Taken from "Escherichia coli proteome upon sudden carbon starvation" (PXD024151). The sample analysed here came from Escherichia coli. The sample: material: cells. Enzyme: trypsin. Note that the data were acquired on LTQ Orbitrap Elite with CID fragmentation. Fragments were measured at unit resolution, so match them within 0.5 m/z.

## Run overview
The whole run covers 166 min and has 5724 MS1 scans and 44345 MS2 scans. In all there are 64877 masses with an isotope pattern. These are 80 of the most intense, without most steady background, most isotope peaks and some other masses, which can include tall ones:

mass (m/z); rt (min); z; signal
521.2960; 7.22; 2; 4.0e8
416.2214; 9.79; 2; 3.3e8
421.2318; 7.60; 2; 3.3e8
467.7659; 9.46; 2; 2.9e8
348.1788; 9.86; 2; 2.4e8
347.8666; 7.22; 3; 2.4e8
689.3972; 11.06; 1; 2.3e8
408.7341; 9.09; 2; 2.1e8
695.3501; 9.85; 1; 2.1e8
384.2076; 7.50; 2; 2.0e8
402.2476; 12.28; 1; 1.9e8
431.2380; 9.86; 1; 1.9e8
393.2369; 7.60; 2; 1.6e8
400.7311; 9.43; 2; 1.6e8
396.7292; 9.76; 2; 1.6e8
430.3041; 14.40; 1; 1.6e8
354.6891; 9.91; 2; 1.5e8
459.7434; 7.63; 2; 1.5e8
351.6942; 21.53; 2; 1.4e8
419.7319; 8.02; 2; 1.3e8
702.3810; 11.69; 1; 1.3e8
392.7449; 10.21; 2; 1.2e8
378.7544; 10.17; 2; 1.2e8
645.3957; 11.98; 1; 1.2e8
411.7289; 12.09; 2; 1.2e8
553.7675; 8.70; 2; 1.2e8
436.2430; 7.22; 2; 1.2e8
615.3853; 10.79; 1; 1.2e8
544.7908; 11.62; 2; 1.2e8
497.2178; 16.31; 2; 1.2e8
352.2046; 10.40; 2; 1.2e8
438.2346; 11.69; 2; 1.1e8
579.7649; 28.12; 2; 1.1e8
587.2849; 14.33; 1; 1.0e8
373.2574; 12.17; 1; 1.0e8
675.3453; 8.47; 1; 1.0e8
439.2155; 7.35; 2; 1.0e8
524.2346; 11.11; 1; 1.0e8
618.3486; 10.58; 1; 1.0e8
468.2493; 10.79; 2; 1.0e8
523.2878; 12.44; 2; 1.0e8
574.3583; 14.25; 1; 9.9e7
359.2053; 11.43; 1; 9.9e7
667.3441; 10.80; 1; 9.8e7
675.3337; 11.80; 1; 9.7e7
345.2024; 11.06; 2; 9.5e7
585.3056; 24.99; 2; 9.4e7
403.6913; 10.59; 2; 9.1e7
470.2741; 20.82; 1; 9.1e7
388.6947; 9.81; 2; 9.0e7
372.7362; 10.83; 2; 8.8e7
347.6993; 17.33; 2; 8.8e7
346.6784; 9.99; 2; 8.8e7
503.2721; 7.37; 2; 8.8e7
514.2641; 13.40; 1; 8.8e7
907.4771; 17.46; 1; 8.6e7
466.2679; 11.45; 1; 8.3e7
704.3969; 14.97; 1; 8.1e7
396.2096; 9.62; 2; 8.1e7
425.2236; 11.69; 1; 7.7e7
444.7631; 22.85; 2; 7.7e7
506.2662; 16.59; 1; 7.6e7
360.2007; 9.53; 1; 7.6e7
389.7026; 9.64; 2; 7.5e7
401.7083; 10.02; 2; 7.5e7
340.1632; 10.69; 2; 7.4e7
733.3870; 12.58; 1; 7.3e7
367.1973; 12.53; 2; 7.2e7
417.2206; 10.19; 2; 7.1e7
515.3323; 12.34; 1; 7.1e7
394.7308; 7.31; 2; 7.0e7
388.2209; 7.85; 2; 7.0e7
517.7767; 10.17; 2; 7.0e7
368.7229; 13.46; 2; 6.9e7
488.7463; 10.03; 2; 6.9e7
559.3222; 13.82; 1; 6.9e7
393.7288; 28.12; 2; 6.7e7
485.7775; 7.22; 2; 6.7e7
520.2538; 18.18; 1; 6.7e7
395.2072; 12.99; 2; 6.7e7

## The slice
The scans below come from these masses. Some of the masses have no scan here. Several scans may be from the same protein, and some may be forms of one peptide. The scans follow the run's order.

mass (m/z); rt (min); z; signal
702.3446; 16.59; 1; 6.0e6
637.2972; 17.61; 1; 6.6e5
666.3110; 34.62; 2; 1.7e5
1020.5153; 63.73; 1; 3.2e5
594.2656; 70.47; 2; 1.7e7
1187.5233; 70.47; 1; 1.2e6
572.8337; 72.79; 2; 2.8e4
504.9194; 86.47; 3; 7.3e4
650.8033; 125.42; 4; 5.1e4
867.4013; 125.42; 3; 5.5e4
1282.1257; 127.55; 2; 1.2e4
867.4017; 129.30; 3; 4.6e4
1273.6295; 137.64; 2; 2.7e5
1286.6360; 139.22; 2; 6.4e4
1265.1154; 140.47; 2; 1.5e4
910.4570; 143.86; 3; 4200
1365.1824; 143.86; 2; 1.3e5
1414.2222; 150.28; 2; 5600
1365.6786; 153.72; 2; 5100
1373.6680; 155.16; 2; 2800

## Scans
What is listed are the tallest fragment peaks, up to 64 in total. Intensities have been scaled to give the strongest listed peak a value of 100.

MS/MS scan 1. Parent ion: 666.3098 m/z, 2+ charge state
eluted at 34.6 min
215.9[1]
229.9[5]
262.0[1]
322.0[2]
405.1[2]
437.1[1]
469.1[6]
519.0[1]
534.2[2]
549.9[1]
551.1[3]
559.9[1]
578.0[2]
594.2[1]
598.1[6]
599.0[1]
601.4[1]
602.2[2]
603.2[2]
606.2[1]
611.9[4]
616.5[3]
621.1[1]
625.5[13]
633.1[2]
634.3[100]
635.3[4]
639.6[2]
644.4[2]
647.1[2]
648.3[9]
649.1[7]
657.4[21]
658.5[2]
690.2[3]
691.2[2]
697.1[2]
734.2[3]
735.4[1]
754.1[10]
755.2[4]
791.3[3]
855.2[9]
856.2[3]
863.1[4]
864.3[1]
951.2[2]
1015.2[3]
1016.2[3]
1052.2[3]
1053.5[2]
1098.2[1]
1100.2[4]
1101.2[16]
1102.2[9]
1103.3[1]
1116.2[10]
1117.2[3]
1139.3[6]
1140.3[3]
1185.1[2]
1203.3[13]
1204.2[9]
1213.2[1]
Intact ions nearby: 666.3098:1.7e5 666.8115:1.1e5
Sequence: KSTC[Carbamidomethyl]TGVEM[Oxidation]FR
Probability correct: 0.99
Protein: Elongation factor Tu (tufA, P0A6N3)
Matched peaks: 322.0 y2, 469.1 y3, 578.0 b5, 598.1 y4, 599.0 y4 iso1, 602.2 y10²⁺, 657.4 p-H2O²⁺, 697.1 y5, 734.2 b7, 754.1 y6, 755.2 y6 iso1, 855.2 y7, 856.2 y7 iso1, 863.1 b8, 864.3 b8 iso1, 1015.2 y8, 1116.2 y9, 1117.2 y9 iso1, 1139.3 b10-H2O, 1203.3 y10, 1204.2 y10 iso1

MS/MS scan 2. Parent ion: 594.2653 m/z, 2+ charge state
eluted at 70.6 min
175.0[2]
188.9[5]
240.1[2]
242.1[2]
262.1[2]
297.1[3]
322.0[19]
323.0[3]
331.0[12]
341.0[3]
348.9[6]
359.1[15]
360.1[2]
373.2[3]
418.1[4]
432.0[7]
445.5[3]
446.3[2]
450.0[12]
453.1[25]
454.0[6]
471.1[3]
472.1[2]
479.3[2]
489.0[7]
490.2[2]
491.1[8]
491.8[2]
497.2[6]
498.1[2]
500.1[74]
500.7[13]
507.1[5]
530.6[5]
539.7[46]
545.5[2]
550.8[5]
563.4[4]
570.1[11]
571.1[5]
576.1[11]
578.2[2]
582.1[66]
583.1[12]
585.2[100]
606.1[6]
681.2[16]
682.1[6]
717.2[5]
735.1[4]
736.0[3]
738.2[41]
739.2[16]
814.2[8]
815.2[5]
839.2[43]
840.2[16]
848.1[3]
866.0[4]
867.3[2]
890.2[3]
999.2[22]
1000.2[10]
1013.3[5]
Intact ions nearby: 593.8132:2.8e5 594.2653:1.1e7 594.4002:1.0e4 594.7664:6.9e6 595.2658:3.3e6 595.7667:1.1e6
Sequence: STC[Carbamidomethyl]TGVEMFR
Probability correct: 0.99
Protein: Elongation factor Tu (tufA, P0A6N3)
Matched peaks: 175.0 y1, 188.9 b2, 322.0 y2, 331.0 b3-H2O, 341.0 y5²⁺, 348.9 b3, 432.0 b4-H2O, 450.0 b4, 453.1 y3, 454.0 y3 iso1, 489.0 b5-H2O, 491.1 y8-H2O²⁺, 500.1 y8²⁺, 507.1 b5, 582.1 y4, 583.1 y4 iso1, 585.2 p-H2O²⁺, 606.1 b6, 681.2 y5, 682.1 y5 iso1, 717.2 b7-H2O, 735.1 b7, 738.2 y6, 739.2 y6 iso1, 839.2 y7, 840.2 y7 iso1, 848.1 b8-H2O, 999.2 y8, 1000.2 y8 iso1, 1013.3 b9

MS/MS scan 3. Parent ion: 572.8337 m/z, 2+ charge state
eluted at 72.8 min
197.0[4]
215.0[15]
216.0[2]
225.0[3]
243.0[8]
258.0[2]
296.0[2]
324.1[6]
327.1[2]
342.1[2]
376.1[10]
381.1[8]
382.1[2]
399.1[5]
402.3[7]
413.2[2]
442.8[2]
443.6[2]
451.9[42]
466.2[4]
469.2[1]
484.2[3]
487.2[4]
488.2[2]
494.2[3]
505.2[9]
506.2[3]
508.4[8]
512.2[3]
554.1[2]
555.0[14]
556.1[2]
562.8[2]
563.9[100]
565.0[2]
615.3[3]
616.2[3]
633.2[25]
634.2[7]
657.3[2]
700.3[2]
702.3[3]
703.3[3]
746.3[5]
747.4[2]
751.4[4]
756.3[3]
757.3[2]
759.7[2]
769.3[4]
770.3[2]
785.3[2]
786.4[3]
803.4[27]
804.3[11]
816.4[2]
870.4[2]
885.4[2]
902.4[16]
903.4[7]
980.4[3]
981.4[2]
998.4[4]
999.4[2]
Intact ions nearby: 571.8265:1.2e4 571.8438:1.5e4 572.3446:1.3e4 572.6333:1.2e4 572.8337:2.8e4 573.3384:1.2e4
Sequence: EIVGIKETQK
Probability correct: 0.99
Protein: Elongation factor Tu (tufA, P0A6N3)
Matched peaks: 215.0 a2, 225.0 b2-H2O, 243.0 b2, 324.1 b3-H2O, 342.1 b3, 376.1 y3, 381.1 b4-H2O, 399.1 b4, 402.3 y7²⁺, 451.9 y8²⁺, 484.2 a5, 487.2 y4-H2O, 494.2 b5-H2O, 505.2 y4, 506.2 y4 iso1, 508.4 y9²⁺, 512.2 b5, 563.9 p-H2O²⁺, 615.3 y5-H2O, 633.2 y5, 634.2 y5 iso1, 746.3 y6, 747.4 y6 iso1, 751.4 b7-H2O, 769.3 b7, 770.3 b7 iso1, 785.3 y7-H2O, 786.4 y7-NH3, 803.4 y7, 804.3 y7 iso1, 870.4 b8, 902.4 y8, 903.4 y8 iso1, 980.4 b9-H2O

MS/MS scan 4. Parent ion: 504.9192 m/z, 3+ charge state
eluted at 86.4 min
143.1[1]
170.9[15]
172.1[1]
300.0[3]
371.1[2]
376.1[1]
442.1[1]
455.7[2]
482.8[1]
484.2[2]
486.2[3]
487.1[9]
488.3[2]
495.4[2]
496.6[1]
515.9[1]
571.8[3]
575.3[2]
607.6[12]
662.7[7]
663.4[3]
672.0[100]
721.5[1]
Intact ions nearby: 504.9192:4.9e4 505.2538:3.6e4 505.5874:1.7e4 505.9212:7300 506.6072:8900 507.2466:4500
Sequence: AVEALDHCVEEVAK
Probability correct: 0.90
Protein: 2,3-bisphosphoglycerate-independent phosphoglycerate mutase (gpmI, Q8XDE9)
Matched peaks: 170.9 b2, 371.1 b4, 484.2 b5, 571.8 y10²⁺, 575.3 y5, 607.6 y11²⁺, 662.7 y12-H2O²⁺, 672.0 y12²⁺

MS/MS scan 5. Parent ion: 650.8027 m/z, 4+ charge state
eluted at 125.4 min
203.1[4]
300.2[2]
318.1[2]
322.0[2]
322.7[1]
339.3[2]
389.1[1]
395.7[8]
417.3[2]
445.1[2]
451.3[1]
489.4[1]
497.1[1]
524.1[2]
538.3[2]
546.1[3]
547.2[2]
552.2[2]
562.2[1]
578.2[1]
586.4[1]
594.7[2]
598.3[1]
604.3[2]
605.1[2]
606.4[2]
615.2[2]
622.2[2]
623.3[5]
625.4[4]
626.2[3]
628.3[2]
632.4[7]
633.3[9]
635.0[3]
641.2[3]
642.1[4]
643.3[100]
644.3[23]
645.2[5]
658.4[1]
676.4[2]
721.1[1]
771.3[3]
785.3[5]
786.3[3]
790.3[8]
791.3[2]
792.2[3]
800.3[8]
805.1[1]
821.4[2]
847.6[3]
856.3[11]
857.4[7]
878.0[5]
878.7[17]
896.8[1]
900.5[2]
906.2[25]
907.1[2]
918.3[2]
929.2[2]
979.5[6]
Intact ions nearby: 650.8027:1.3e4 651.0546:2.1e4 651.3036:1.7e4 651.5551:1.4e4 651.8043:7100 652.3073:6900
Sequence: TTDVTGTIELPEGVEMVM[Oxidation]PGDNIK plus a calcium ion in place of two protons (+37.947 Da), site not determined
Probability correct: 0.90
Protein: Elongation factor Tu (tufA, P0A6N3)
Matched peaks: 203.1 b2, 417.3 b4, 546.1 y5, 625.4 y6-H2O, 643.3 y6, 644.3 y6 iso1, 771.3 b8-H2O, 785.3 y14²⁺, 790.3 y7, 791.3 y7 iso1, 856.3 b16²⁺, 900.5 b9-H2O, 906.2 b17²⁺ or y16²⁺, 979.5 b18²⁺

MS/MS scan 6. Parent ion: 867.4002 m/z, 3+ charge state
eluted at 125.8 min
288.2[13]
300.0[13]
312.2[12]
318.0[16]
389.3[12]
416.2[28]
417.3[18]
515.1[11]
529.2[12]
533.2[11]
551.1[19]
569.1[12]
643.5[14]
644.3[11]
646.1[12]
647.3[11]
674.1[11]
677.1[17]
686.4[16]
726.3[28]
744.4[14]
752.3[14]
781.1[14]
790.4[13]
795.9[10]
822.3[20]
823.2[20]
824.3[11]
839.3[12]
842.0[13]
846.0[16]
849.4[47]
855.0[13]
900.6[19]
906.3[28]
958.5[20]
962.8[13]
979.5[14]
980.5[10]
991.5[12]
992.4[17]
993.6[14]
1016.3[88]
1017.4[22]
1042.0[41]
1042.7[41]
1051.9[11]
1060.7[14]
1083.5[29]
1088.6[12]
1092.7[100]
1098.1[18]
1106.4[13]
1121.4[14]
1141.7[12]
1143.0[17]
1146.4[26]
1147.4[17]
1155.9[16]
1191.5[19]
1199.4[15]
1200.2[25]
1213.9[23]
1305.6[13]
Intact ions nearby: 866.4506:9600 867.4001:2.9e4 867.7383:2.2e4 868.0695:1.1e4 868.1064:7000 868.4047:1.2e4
Sequence: TTDVTGTIELPEGVEMVM[Oxidation]PGDNIK, carrying a calcium ion in place of two protons (+37.947 Da) at an undetermined site
Probability correct: 0.35
Protein: Elongation factor Tu (tufA, P0A6N3), if the peptide is right
Matched peaks: 318.0 b3, 643.5 y6, 677.1 b13²⁺, 726.3 b14²⁺, 790.4 y7, 842.0 y15²⁺, 906.3 y16²⁺ or b17²⁺, 962.8 y17²⁺, 979.5 b18²⁺, 1042.0 y19²⁺, 1092.7 y20²⁺, 1305.6 y12

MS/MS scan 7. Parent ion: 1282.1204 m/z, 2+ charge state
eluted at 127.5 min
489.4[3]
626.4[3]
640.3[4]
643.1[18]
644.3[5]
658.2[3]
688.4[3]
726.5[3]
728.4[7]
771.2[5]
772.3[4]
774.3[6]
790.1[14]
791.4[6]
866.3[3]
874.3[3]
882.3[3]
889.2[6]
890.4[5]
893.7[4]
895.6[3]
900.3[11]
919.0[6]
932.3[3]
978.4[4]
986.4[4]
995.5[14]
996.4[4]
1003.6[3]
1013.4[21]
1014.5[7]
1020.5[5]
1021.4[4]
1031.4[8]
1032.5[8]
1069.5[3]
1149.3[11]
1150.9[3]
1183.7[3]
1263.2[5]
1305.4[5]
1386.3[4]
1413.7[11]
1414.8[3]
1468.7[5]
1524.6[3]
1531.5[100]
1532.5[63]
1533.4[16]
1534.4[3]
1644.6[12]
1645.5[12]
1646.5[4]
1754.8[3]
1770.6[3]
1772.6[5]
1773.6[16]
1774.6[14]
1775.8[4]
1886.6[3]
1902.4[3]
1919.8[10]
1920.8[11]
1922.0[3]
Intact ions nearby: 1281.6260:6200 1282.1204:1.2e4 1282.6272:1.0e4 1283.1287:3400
Sequence: TTDVTGTIELPEGVEMVM[Oxidation]PGDNIK picked at isotope +1
Probability correct: 0.75
Next best: TTDVTGTIELPEGVEMVM[Oxidation]PGDN[Deamidated]IK, probability 0.15
Protein: Elongation factor Tu (tufA, P0A6N3)
Matched peaks (top candidate): 643.1 y6, 644.3 y6 iso1, 658.2 b7-H2O, 771.2 b8-H2O, 790.1 y7, 889.2 y8, 900.3 b9-H2O, 1013.4 b10-H2O, 1014.5 b10-H2O iso1, 1031.4 b10, 1149.3 y10, 1305.4 y12, 1413.7 b14, 1414.8 b14 iso1, 1524.6 b15-H2O, 1531.5 y14, 1532.5 y14 iso1, 1644.6 y15, 1645.5 y15 iso1, 1772.6 b17, 1773.6 y16, 1774.6 y16 iso1, 1886.6 y17, 1919.8 b18, 1920.8 b18 iso1

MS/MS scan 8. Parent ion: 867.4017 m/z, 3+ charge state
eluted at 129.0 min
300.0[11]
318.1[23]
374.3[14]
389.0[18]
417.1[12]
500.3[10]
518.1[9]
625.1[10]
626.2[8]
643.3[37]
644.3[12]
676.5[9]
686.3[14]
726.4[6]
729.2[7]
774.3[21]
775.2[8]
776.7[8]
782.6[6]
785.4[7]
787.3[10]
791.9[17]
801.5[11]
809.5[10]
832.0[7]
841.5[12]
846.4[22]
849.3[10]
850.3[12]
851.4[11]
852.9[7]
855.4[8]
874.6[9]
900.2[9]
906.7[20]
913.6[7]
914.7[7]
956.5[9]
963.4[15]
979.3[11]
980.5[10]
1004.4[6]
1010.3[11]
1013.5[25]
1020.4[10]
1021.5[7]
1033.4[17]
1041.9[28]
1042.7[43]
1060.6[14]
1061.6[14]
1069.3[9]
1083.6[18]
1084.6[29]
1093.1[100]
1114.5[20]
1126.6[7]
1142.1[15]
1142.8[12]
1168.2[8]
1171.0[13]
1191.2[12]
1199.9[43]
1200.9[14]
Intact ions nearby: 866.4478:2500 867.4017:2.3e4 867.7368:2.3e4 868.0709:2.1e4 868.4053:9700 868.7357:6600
Same neutral mass as scan 5, in a different charge state, but 4 min later. A modification may sit on another residue here, which would move the fragments between the two sites. The peaks in common include that scan's b4, b18²⁺, y6 and y14²⁺.
Sequence: TTDVTGTIELPEGVEM[Oxidation]VMPGDNIK and a calcium ion in place of two protons (+37.947 Da), position not fixed by the fragments
Probability correct: 0.90
Protein: Elongation factor Tu (tufA, P0A6N3)
Matched peaks: 300.0 b3-H2O, 318.1 b3, 374.3 y3, 417.1 b4, 500.3 b5-H2O, 518.1 b5, 643.3 y6, 644.3 y6 iso1, 726.4 b14²⁺, 774.3 y7, 775.2 y7 iso1, 785.4 y14²⁺, 906.7 y16²⁺, 979.3 b18²⁺, 1004.4 y18-H2O²⁺, 1013.5 y18²⁺ or b10-H2O, 1020.4 y9, 1021.5 y9 iso1, 1041.9 y19²⁺, 1142.1 y21²⁺, 1171.0 b22²⁺, 1199.9 y22²⁺

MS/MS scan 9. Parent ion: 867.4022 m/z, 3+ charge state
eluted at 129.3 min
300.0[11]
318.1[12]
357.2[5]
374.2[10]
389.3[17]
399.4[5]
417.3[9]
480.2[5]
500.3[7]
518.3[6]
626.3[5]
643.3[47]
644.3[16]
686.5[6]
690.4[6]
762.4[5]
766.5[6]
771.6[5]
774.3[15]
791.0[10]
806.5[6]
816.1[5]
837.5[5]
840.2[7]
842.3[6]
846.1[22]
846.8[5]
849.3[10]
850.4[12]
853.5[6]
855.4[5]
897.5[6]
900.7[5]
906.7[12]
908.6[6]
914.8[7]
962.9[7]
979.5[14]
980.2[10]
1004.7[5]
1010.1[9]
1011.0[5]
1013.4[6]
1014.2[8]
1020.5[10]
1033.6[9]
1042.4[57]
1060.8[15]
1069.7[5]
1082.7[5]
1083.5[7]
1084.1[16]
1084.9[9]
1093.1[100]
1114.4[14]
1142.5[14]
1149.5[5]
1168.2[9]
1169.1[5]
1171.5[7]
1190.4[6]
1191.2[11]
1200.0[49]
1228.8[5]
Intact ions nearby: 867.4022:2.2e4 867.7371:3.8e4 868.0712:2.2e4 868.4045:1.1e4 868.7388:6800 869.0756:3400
Sequence: unassigned

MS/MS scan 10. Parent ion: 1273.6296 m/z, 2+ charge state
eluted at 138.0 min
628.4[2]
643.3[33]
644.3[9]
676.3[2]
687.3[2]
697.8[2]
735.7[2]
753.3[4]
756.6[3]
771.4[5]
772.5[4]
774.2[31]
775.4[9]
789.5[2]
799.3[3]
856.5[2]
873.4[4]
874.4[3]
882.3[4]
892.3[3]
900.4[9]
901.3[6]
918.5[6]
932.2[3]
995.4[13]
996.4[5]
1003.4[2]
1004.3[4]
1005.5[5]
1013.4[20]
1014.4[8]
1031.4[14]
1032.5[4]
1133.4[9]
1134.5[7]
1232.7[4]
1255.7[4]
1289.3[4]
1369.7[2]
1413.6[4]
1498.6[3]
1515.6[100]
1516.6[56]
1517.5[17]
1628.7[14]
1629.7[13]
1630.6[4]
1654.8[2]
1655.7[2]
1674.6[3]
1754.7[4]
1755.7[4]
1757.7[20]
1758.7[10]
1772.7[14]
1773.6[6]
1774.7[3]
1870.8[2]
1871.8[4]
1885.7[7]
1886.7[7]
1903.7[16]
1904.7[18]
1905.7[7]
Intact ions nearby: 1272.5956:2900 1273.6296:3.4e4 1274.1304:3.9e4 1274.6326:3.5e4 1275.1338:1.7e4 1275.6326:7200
Sequence: TTDVTGTIELPEGVEMVMPGDNIK
Probability correct: 0.90
Protein: Elongation factor Tu (tufA, P0A6N3)
Matched peaks: 643.3 y6, 644.3 y6 iso1, 676.3 b7, 771.4 b8-H2O, 774.2 y7, 775.4 y7 iso1, 873.4 y8, 900.4 b9-H2O, 1003.4 a10, 1004.3 y9, 1013.4 b10-H2O, 1014.4 b10-H2O iso1, 1031.4 b10, 1032.5 b10 iso1, 1133.4 y10, 1134.5 y10 iso1, 1413.6 b14, 1498.6 y14-NH3, 1515.6 y14, 1516.6 y14 iso1, 1628.7 y15, 1629.7 y15 iso1, 1754.7 b17-H2O, 1755.7 b17-H2O iso1, 1757.7 y16, 1758.7 y16 iso1, 1772.7 b17, 1773.6 b17 iso1, 1870.8 y17, 1885.7 b18-H2O, 1886.7 b18-H2O iso1, 1903.7 b18, 1904.7 b18 iso1

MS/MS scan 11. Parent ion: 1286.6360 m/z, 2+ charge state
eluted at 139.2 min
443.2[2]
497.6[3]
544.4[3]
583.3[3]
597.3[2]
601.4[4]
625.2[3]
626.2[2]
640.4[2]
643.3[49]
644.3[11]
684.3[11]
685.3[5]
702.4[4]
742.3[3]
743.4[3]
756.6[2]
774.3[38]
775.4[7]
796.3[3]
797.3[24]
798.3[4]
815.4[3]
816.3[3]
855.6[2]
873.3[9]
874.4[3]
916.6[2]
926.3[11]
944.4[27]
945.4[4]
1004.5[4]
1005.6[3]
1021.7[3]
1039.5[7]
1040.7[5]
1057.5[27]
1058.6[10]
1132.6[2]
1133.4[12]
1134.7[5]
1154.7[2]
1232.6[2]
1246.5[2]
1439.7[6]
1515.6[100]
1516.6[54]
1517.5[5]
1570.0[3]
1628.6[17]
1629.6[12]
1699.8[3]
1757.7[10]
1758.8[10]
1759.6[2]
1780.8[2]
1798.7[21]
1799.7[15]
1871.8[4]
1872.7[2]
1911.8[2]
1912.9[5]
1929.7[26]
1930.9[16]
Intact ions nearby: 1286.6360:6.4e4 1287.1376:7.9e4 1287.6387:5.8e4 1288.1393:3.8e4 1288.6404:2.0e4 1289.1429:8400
Against scan 10, this peptide measures about 26.01 Da heavier. The peaks in common include that scan's y6, y7, y8, y9, y10, y14, y15 and y16. Shifted by that mass: scan 10's b10 to 1057.5, b14 to 1439.7, b17 to 1798.7, b18 to 1929.7.
Sequence: [Delta:H(2)C(2)]-TTDVTGTIELPEGVEMVMPGDNIK
Probability correct: 0.85
Protein: Elongation factor Tu (tufA, P0A6N3)
Matched peaks: 443.2 b4, 583.3 b6-H2O, 625.2 y6-H2O, 643.3 y6, 644.3 y6 iso1, 684.3 b7-H2O, 685.3 b7-H2O iso1, 774.3 y7, 775.4 y7 iso1, 797.3 b8-H2O, 815.4 b8, 873.3 y8, 874.4 y8 iso1, 926.3 b9-H2O, 944.4 b9, 945.4 b9 iso1, 1004.5 y9, 1005.6 y9 iso1, 1039.5 b10-H2O, 1040.7 b10-H2O iso1, 1057.5 b10, 1058.6 b10 iso1, 1133.4 y10, 1232.6 y11, 1439.7 b14, 1515.6 y14, 1516.6 y14 iso1, 1628.6 y15, 1629.6 y15 iso1, 1699.8 b16, 1757.7 y16, 1758.8 y16 iso1, 1780.8 b17-H2O, 1798.7 b17, 1799.7 b17 iso1, 1911.8 b18-H2O, 1929.7 b18, 1930.9 b18 iso1

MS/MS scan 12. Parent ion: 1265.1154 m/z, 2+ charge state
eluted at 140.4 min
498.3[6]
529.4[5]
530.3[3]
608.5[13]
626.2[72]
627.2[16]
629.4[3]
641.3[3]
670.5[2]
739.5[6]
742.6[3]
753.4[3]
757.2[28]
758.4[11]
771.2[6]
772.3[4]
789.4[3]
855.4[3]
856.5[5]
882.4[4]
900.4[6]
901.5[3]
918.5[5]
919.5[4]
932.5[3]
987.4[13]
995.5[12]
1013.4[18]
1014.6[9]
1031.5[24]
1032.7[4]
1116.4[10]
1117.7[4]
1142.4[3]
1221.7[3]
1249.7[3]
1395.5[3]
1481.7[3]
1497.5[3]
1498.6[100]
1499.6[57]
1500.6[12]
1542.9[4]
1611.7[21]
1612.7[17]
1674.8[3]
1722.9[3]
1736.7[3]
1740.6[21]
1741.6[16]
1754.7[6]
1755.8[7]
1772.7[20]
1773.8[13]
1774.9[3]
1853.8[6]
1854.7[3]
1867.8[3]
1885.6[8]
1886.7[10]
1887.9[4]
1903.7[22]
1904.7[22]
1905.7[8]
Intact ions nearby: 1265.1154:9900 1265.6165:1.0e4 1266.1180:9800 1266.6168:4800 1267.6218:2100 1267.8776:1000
Sequence: TTDVTGTIELPEGVEMVMPGDN[Ammonia-loss]IK
Probability correct: 0.35
Protein: Elongation factor Tu (tufA, P0A6N3), if the peptide is right
Matched peaks: 626.2 y6, 627.2 y6 iso1, 757.2 y7, 771.2 b8-H2O, 789.4 b8, 856.5 y8, 900.4 b9-H2O, 901.5 b9-H2O iso1, 987.4 y9, 1013.4 b10-H2O, 1014.6 b10-H2O iso1, 1031.5 b10, 1116.4 y10, 1498.6 y14, 1499.6 y14 iso1, 1611.7 y15, 1612.7 y15 iso1, 1740.6 y16, 1741.6 y16 iso1, 1754.7 b17-H2O, 1772.7 b17, 1773.8 b17 iso1, 1853.8 y17, 1854.7 y17 iso1, 1903.7 b18, 1904.7 b18 iso1

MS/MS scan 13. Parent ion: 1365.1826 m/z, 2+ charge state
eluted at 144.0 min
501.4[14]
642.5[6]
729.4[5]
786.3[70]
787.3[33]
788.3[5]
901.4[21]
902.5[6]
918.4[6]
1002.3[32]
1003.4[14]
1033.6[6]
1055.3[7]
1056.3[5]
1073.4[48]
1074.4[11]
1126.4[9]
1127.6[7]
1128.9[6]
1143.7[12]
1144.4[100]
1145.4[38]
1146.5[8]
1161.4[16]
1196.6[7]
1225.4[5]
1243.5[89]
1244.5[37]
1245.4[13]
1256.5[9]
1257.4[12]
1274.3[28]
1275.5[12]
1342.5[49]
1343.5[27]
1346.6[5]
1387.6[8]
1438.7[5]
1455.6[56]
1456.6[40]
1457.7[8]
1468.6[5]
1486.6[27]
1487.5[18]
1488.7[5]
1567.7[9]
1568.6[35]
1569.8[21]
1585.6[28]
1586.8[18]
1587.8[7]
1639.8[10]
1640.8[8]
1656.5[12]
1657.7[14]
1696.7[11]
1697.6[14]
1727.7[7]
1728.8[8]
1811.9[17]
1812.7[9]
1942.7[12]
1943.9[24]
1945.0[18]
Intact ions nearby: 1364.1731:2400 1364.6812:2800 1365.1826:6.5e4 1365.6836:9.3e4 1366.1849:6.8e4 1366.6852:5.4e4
Sequence: NMITGAAQMDGAILVVAATDGPMPQTR
Probability correct: 0.99
Protein: Elongation factor Tu (tufA, P0A6N3)
Matched peaks: 729.4 y6, 786.3 y7, 901.4 y8, 902.5 y8 iso1, 918.4 b9, 1002.3 y9, 1003.4 y9 iso1, 1055.3 y10-H2O, 1073.4 y10, 1074.4 y10 iso1, 1126.4 y11-H2O, 1144.4 y11, 1145.4 y11 iso1, 1161.4 b12, 1225.4 y12-H2O, 1243.5 y12, 1244.5 y12 iso1, 1256.5 b13-H2O, 1257.4 b13-NH3, 1274.3 b13, 1275.5 b13 iso1, 1342.5 y13, 1343.5 y13 iso1, 1387.6 b14, 1438.7 y14-NH3, 1455.6 y14, 1456.6 y14 iso1, 1468.6 b15-H2O, 1486.6 b15, 1487.5 b15 iso1, 1567.7 b16-H2O, 1568.6 y15, 1585.6 b16, 1586.8 b16 iso1, 1639.8 y16, 1640.8 y16 iso1, 1696.7 y17, 1697.6 y17 iso1, 1727.7 b18, 1728.8 b18 iso1, 1811.9 y18, 1812.7 y18 iso1, 1942.7 y19, 1943.9 b20, 1945.0 b20 iso1

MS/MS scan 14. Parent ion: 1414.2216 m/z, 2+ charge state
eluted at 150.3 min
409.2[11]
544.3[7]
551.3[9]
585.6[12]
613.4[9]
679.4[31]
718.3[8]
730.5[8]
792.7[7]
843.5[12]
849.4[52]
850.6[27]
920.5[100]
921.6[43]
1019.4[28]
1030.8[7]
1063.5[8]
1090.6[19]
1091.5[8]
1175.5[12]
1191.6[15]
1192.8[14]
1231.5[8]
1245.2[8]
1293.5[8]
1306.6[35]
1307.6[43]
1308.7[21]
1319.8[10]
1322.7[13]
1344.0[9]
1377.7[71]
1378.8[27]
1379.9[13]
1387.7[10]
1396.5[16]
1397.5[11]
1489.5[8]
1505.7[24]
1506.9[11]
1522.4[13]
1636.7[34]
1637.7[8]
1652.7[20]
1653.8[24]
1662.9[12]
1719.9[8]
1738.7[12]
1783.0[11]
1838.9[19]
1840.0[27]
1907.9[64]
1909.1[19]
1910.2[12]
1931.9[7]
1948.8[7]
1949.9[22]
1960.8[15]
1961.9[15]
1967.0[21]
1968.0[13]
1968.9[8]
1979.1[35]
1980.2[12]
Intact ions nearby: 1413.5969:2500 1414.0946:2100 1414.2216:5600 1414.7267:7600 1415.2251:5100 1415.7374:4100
Sequence: AYDLLTLAQGEFQADTAVAGLQAAYAR
Probability correct: 0.99
Protein: 2,3-bisphosphoglycerate-independent phosphoglycerate mutase (gpmI, Q8XDE9)
Matched peaks: 409.2 y3, 551.3 y5, 679.4 y6, 843.5 b8-H2O, 849.4 y8, 850.6 y8 iso1, 920.5 y9, 921.6 y9 iso1, 1019.4 y10 or y20²⁺, 1090.6 y11, 1091.5 y11 iso1, 1175.5 b11, 1191.6 y12, 1192.8 y12 iso1, 1306.6 y13, 1322.7 b12, 1377.7 y14, 1378.8 y14 iso1, 1505.7 y15, 1636.7 b15, 1637.7 b15 iso1, 1652.7 y16, 1653.8 y16 iso1, 1719.9 b16-H2O, 1838.9 y18, 1840.0 y18 iso1, 1907.9 b18, 1909.1 b18 iso1, 1948.8 y19-H2O, 1949.9 y19-NH3, 1960.8 b19-H2O, 1967.0 y19, 1968.0 y19 iso1, 1979.1 b19, 1980.2 b19 iso1

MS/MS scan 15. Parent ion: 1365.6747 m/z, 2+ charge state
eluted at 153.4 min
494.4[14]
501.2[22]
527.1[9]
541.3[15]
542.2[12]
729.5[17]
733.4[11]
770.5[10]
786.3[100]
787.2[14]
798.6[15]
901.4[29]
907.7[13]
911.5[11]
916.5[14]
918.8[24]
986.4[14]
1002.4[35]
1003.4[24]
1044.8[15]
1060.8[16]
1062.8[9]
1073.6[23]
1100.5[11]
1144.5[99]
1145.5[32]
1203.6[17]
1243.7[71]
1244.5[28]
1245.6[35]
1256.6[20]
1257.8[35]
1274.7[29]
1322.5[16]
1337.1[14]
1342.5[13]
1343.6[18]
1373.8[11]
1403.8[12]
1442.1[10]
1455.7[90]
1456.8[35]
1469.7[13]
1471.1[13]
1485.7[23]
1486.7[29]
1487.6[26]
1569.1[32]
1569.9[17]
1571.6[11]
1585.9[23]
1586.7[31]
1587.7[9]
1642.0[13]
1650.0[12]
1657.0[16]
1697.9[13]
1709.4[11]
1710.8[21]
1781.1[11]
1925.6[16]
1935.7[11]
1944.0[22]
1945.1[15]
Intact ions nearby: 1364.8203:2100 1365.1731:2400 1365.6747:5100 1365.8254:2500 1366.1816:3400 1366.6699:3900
Sequence: unidentified

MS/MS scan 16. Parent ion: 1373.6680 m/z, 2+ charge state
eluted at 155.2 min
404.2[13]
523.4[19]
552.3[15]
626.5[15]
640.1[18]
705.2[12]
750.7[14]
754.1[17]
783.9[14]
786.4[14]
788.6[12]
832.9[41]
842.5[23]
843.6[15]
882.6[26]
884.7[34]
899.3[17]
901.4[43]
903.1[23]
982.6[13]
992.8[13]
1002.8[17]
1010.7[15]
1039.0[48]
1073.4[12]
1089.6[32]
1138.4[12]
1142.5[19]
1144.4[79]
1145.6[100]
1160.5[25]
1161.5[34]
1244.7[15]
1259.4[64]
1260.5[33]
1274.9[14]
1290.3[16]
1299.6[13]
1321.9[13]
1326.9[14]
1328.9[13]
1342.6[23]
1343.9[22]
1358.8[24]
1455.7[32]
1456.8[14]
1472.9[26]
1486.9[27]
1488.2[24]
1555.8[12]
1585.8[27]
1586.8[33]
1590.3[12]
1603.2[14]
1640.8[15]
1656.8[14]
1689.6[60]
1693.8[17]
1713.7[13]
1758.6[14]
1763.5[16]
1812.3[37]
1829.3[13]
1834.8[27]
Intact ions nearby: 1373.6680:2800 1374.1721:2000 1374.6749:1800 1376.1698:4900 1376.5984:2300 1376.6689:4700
Sequence: unassigned

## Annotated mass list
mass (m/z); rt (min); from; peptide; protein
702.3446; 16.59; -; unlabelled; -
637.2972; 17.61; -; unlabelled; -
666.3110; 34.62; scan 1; KSTC[Carbamidomethyl]TGVEM[Oxidation]FR; tufA
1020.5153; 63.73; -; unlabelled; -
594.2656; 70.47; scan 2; STC[Carbamidomethyl]TGVEMFR; tufA
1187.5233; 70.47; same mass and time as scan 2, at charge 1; STC[Carbamidomethyl]TGVEMFR; tufA
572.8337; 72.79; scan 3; EIVGIKETQK; tufA
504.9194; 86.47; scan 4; AVEALDHCVEEVAK; gpmI
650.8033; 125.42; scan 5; TTDVTGTIELPEGVEMVM[Oxidation]PGDNIK, carrying a calcium ion in place of two protons (+37.947 Da) at an undetermined site; tufA
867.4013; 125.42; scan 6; TTDVTGTIELPEGVEMVM[Oxidation]PGDNIK + a calcium ion in place of two protons (+37.947 Da) (site open) (only a guess); tufA, if the peptide is right
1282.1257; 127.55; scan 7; TTDVTGTIELPEGVEMVM[Oxidation]PGDNIK picked at isotope +1 (uncertain); tufA
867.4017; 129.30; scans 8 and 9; TTDVTGTIELPEGVEM[Oxidation]VMPGDNIK with a calcium ion in place of two protons (+37.947 Da); the site is not settled; tufA
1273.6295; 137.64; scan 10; TTDVTGTIELPEGVEMVMPGDNIK; tufA
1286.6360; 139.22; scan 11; [Delta:H(2)C(2)]-TTDVTGTIELPEGVEMVMPGDNIK; tufA
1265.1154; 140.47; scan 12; TTDVTGTIELPEGVEMVMPGDN[Ammonia-loss]IK (only a guess); tufA, if the peptide is right
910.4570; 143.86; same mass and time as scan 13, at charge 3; NMITGAAQMDGAILVVAATDGPMPQTR; tufA
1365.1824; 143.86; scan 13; NMITGAAQMDGAILVVAATDGPMPQTR; tufA
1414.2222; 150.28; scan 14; AYDLLTLAQGEFQADTAVAGLQAAYAR; gpmI
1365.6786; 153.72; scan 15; unlabelled; -
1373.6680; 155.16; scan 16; unlabelled; -

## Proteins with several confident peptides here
- Scans 1, 2, 3, 5, 7, 8, 10, 11 and 13: 5 peptides of Elongation factor Tu (tufA, P0A6N3). These scans cover residues 91-117, 244-263 and 335-358 of its 394 residues. Scans 6 and 12 may belong here too.
- Scans 4 and 14: 2 peptides of 2,3-bisphosphoglycerate-independent phosphoglycerate mutase (gpmI, Q8XDE9). These scans cover residues 203-229 and 417-430 of its 514 residues.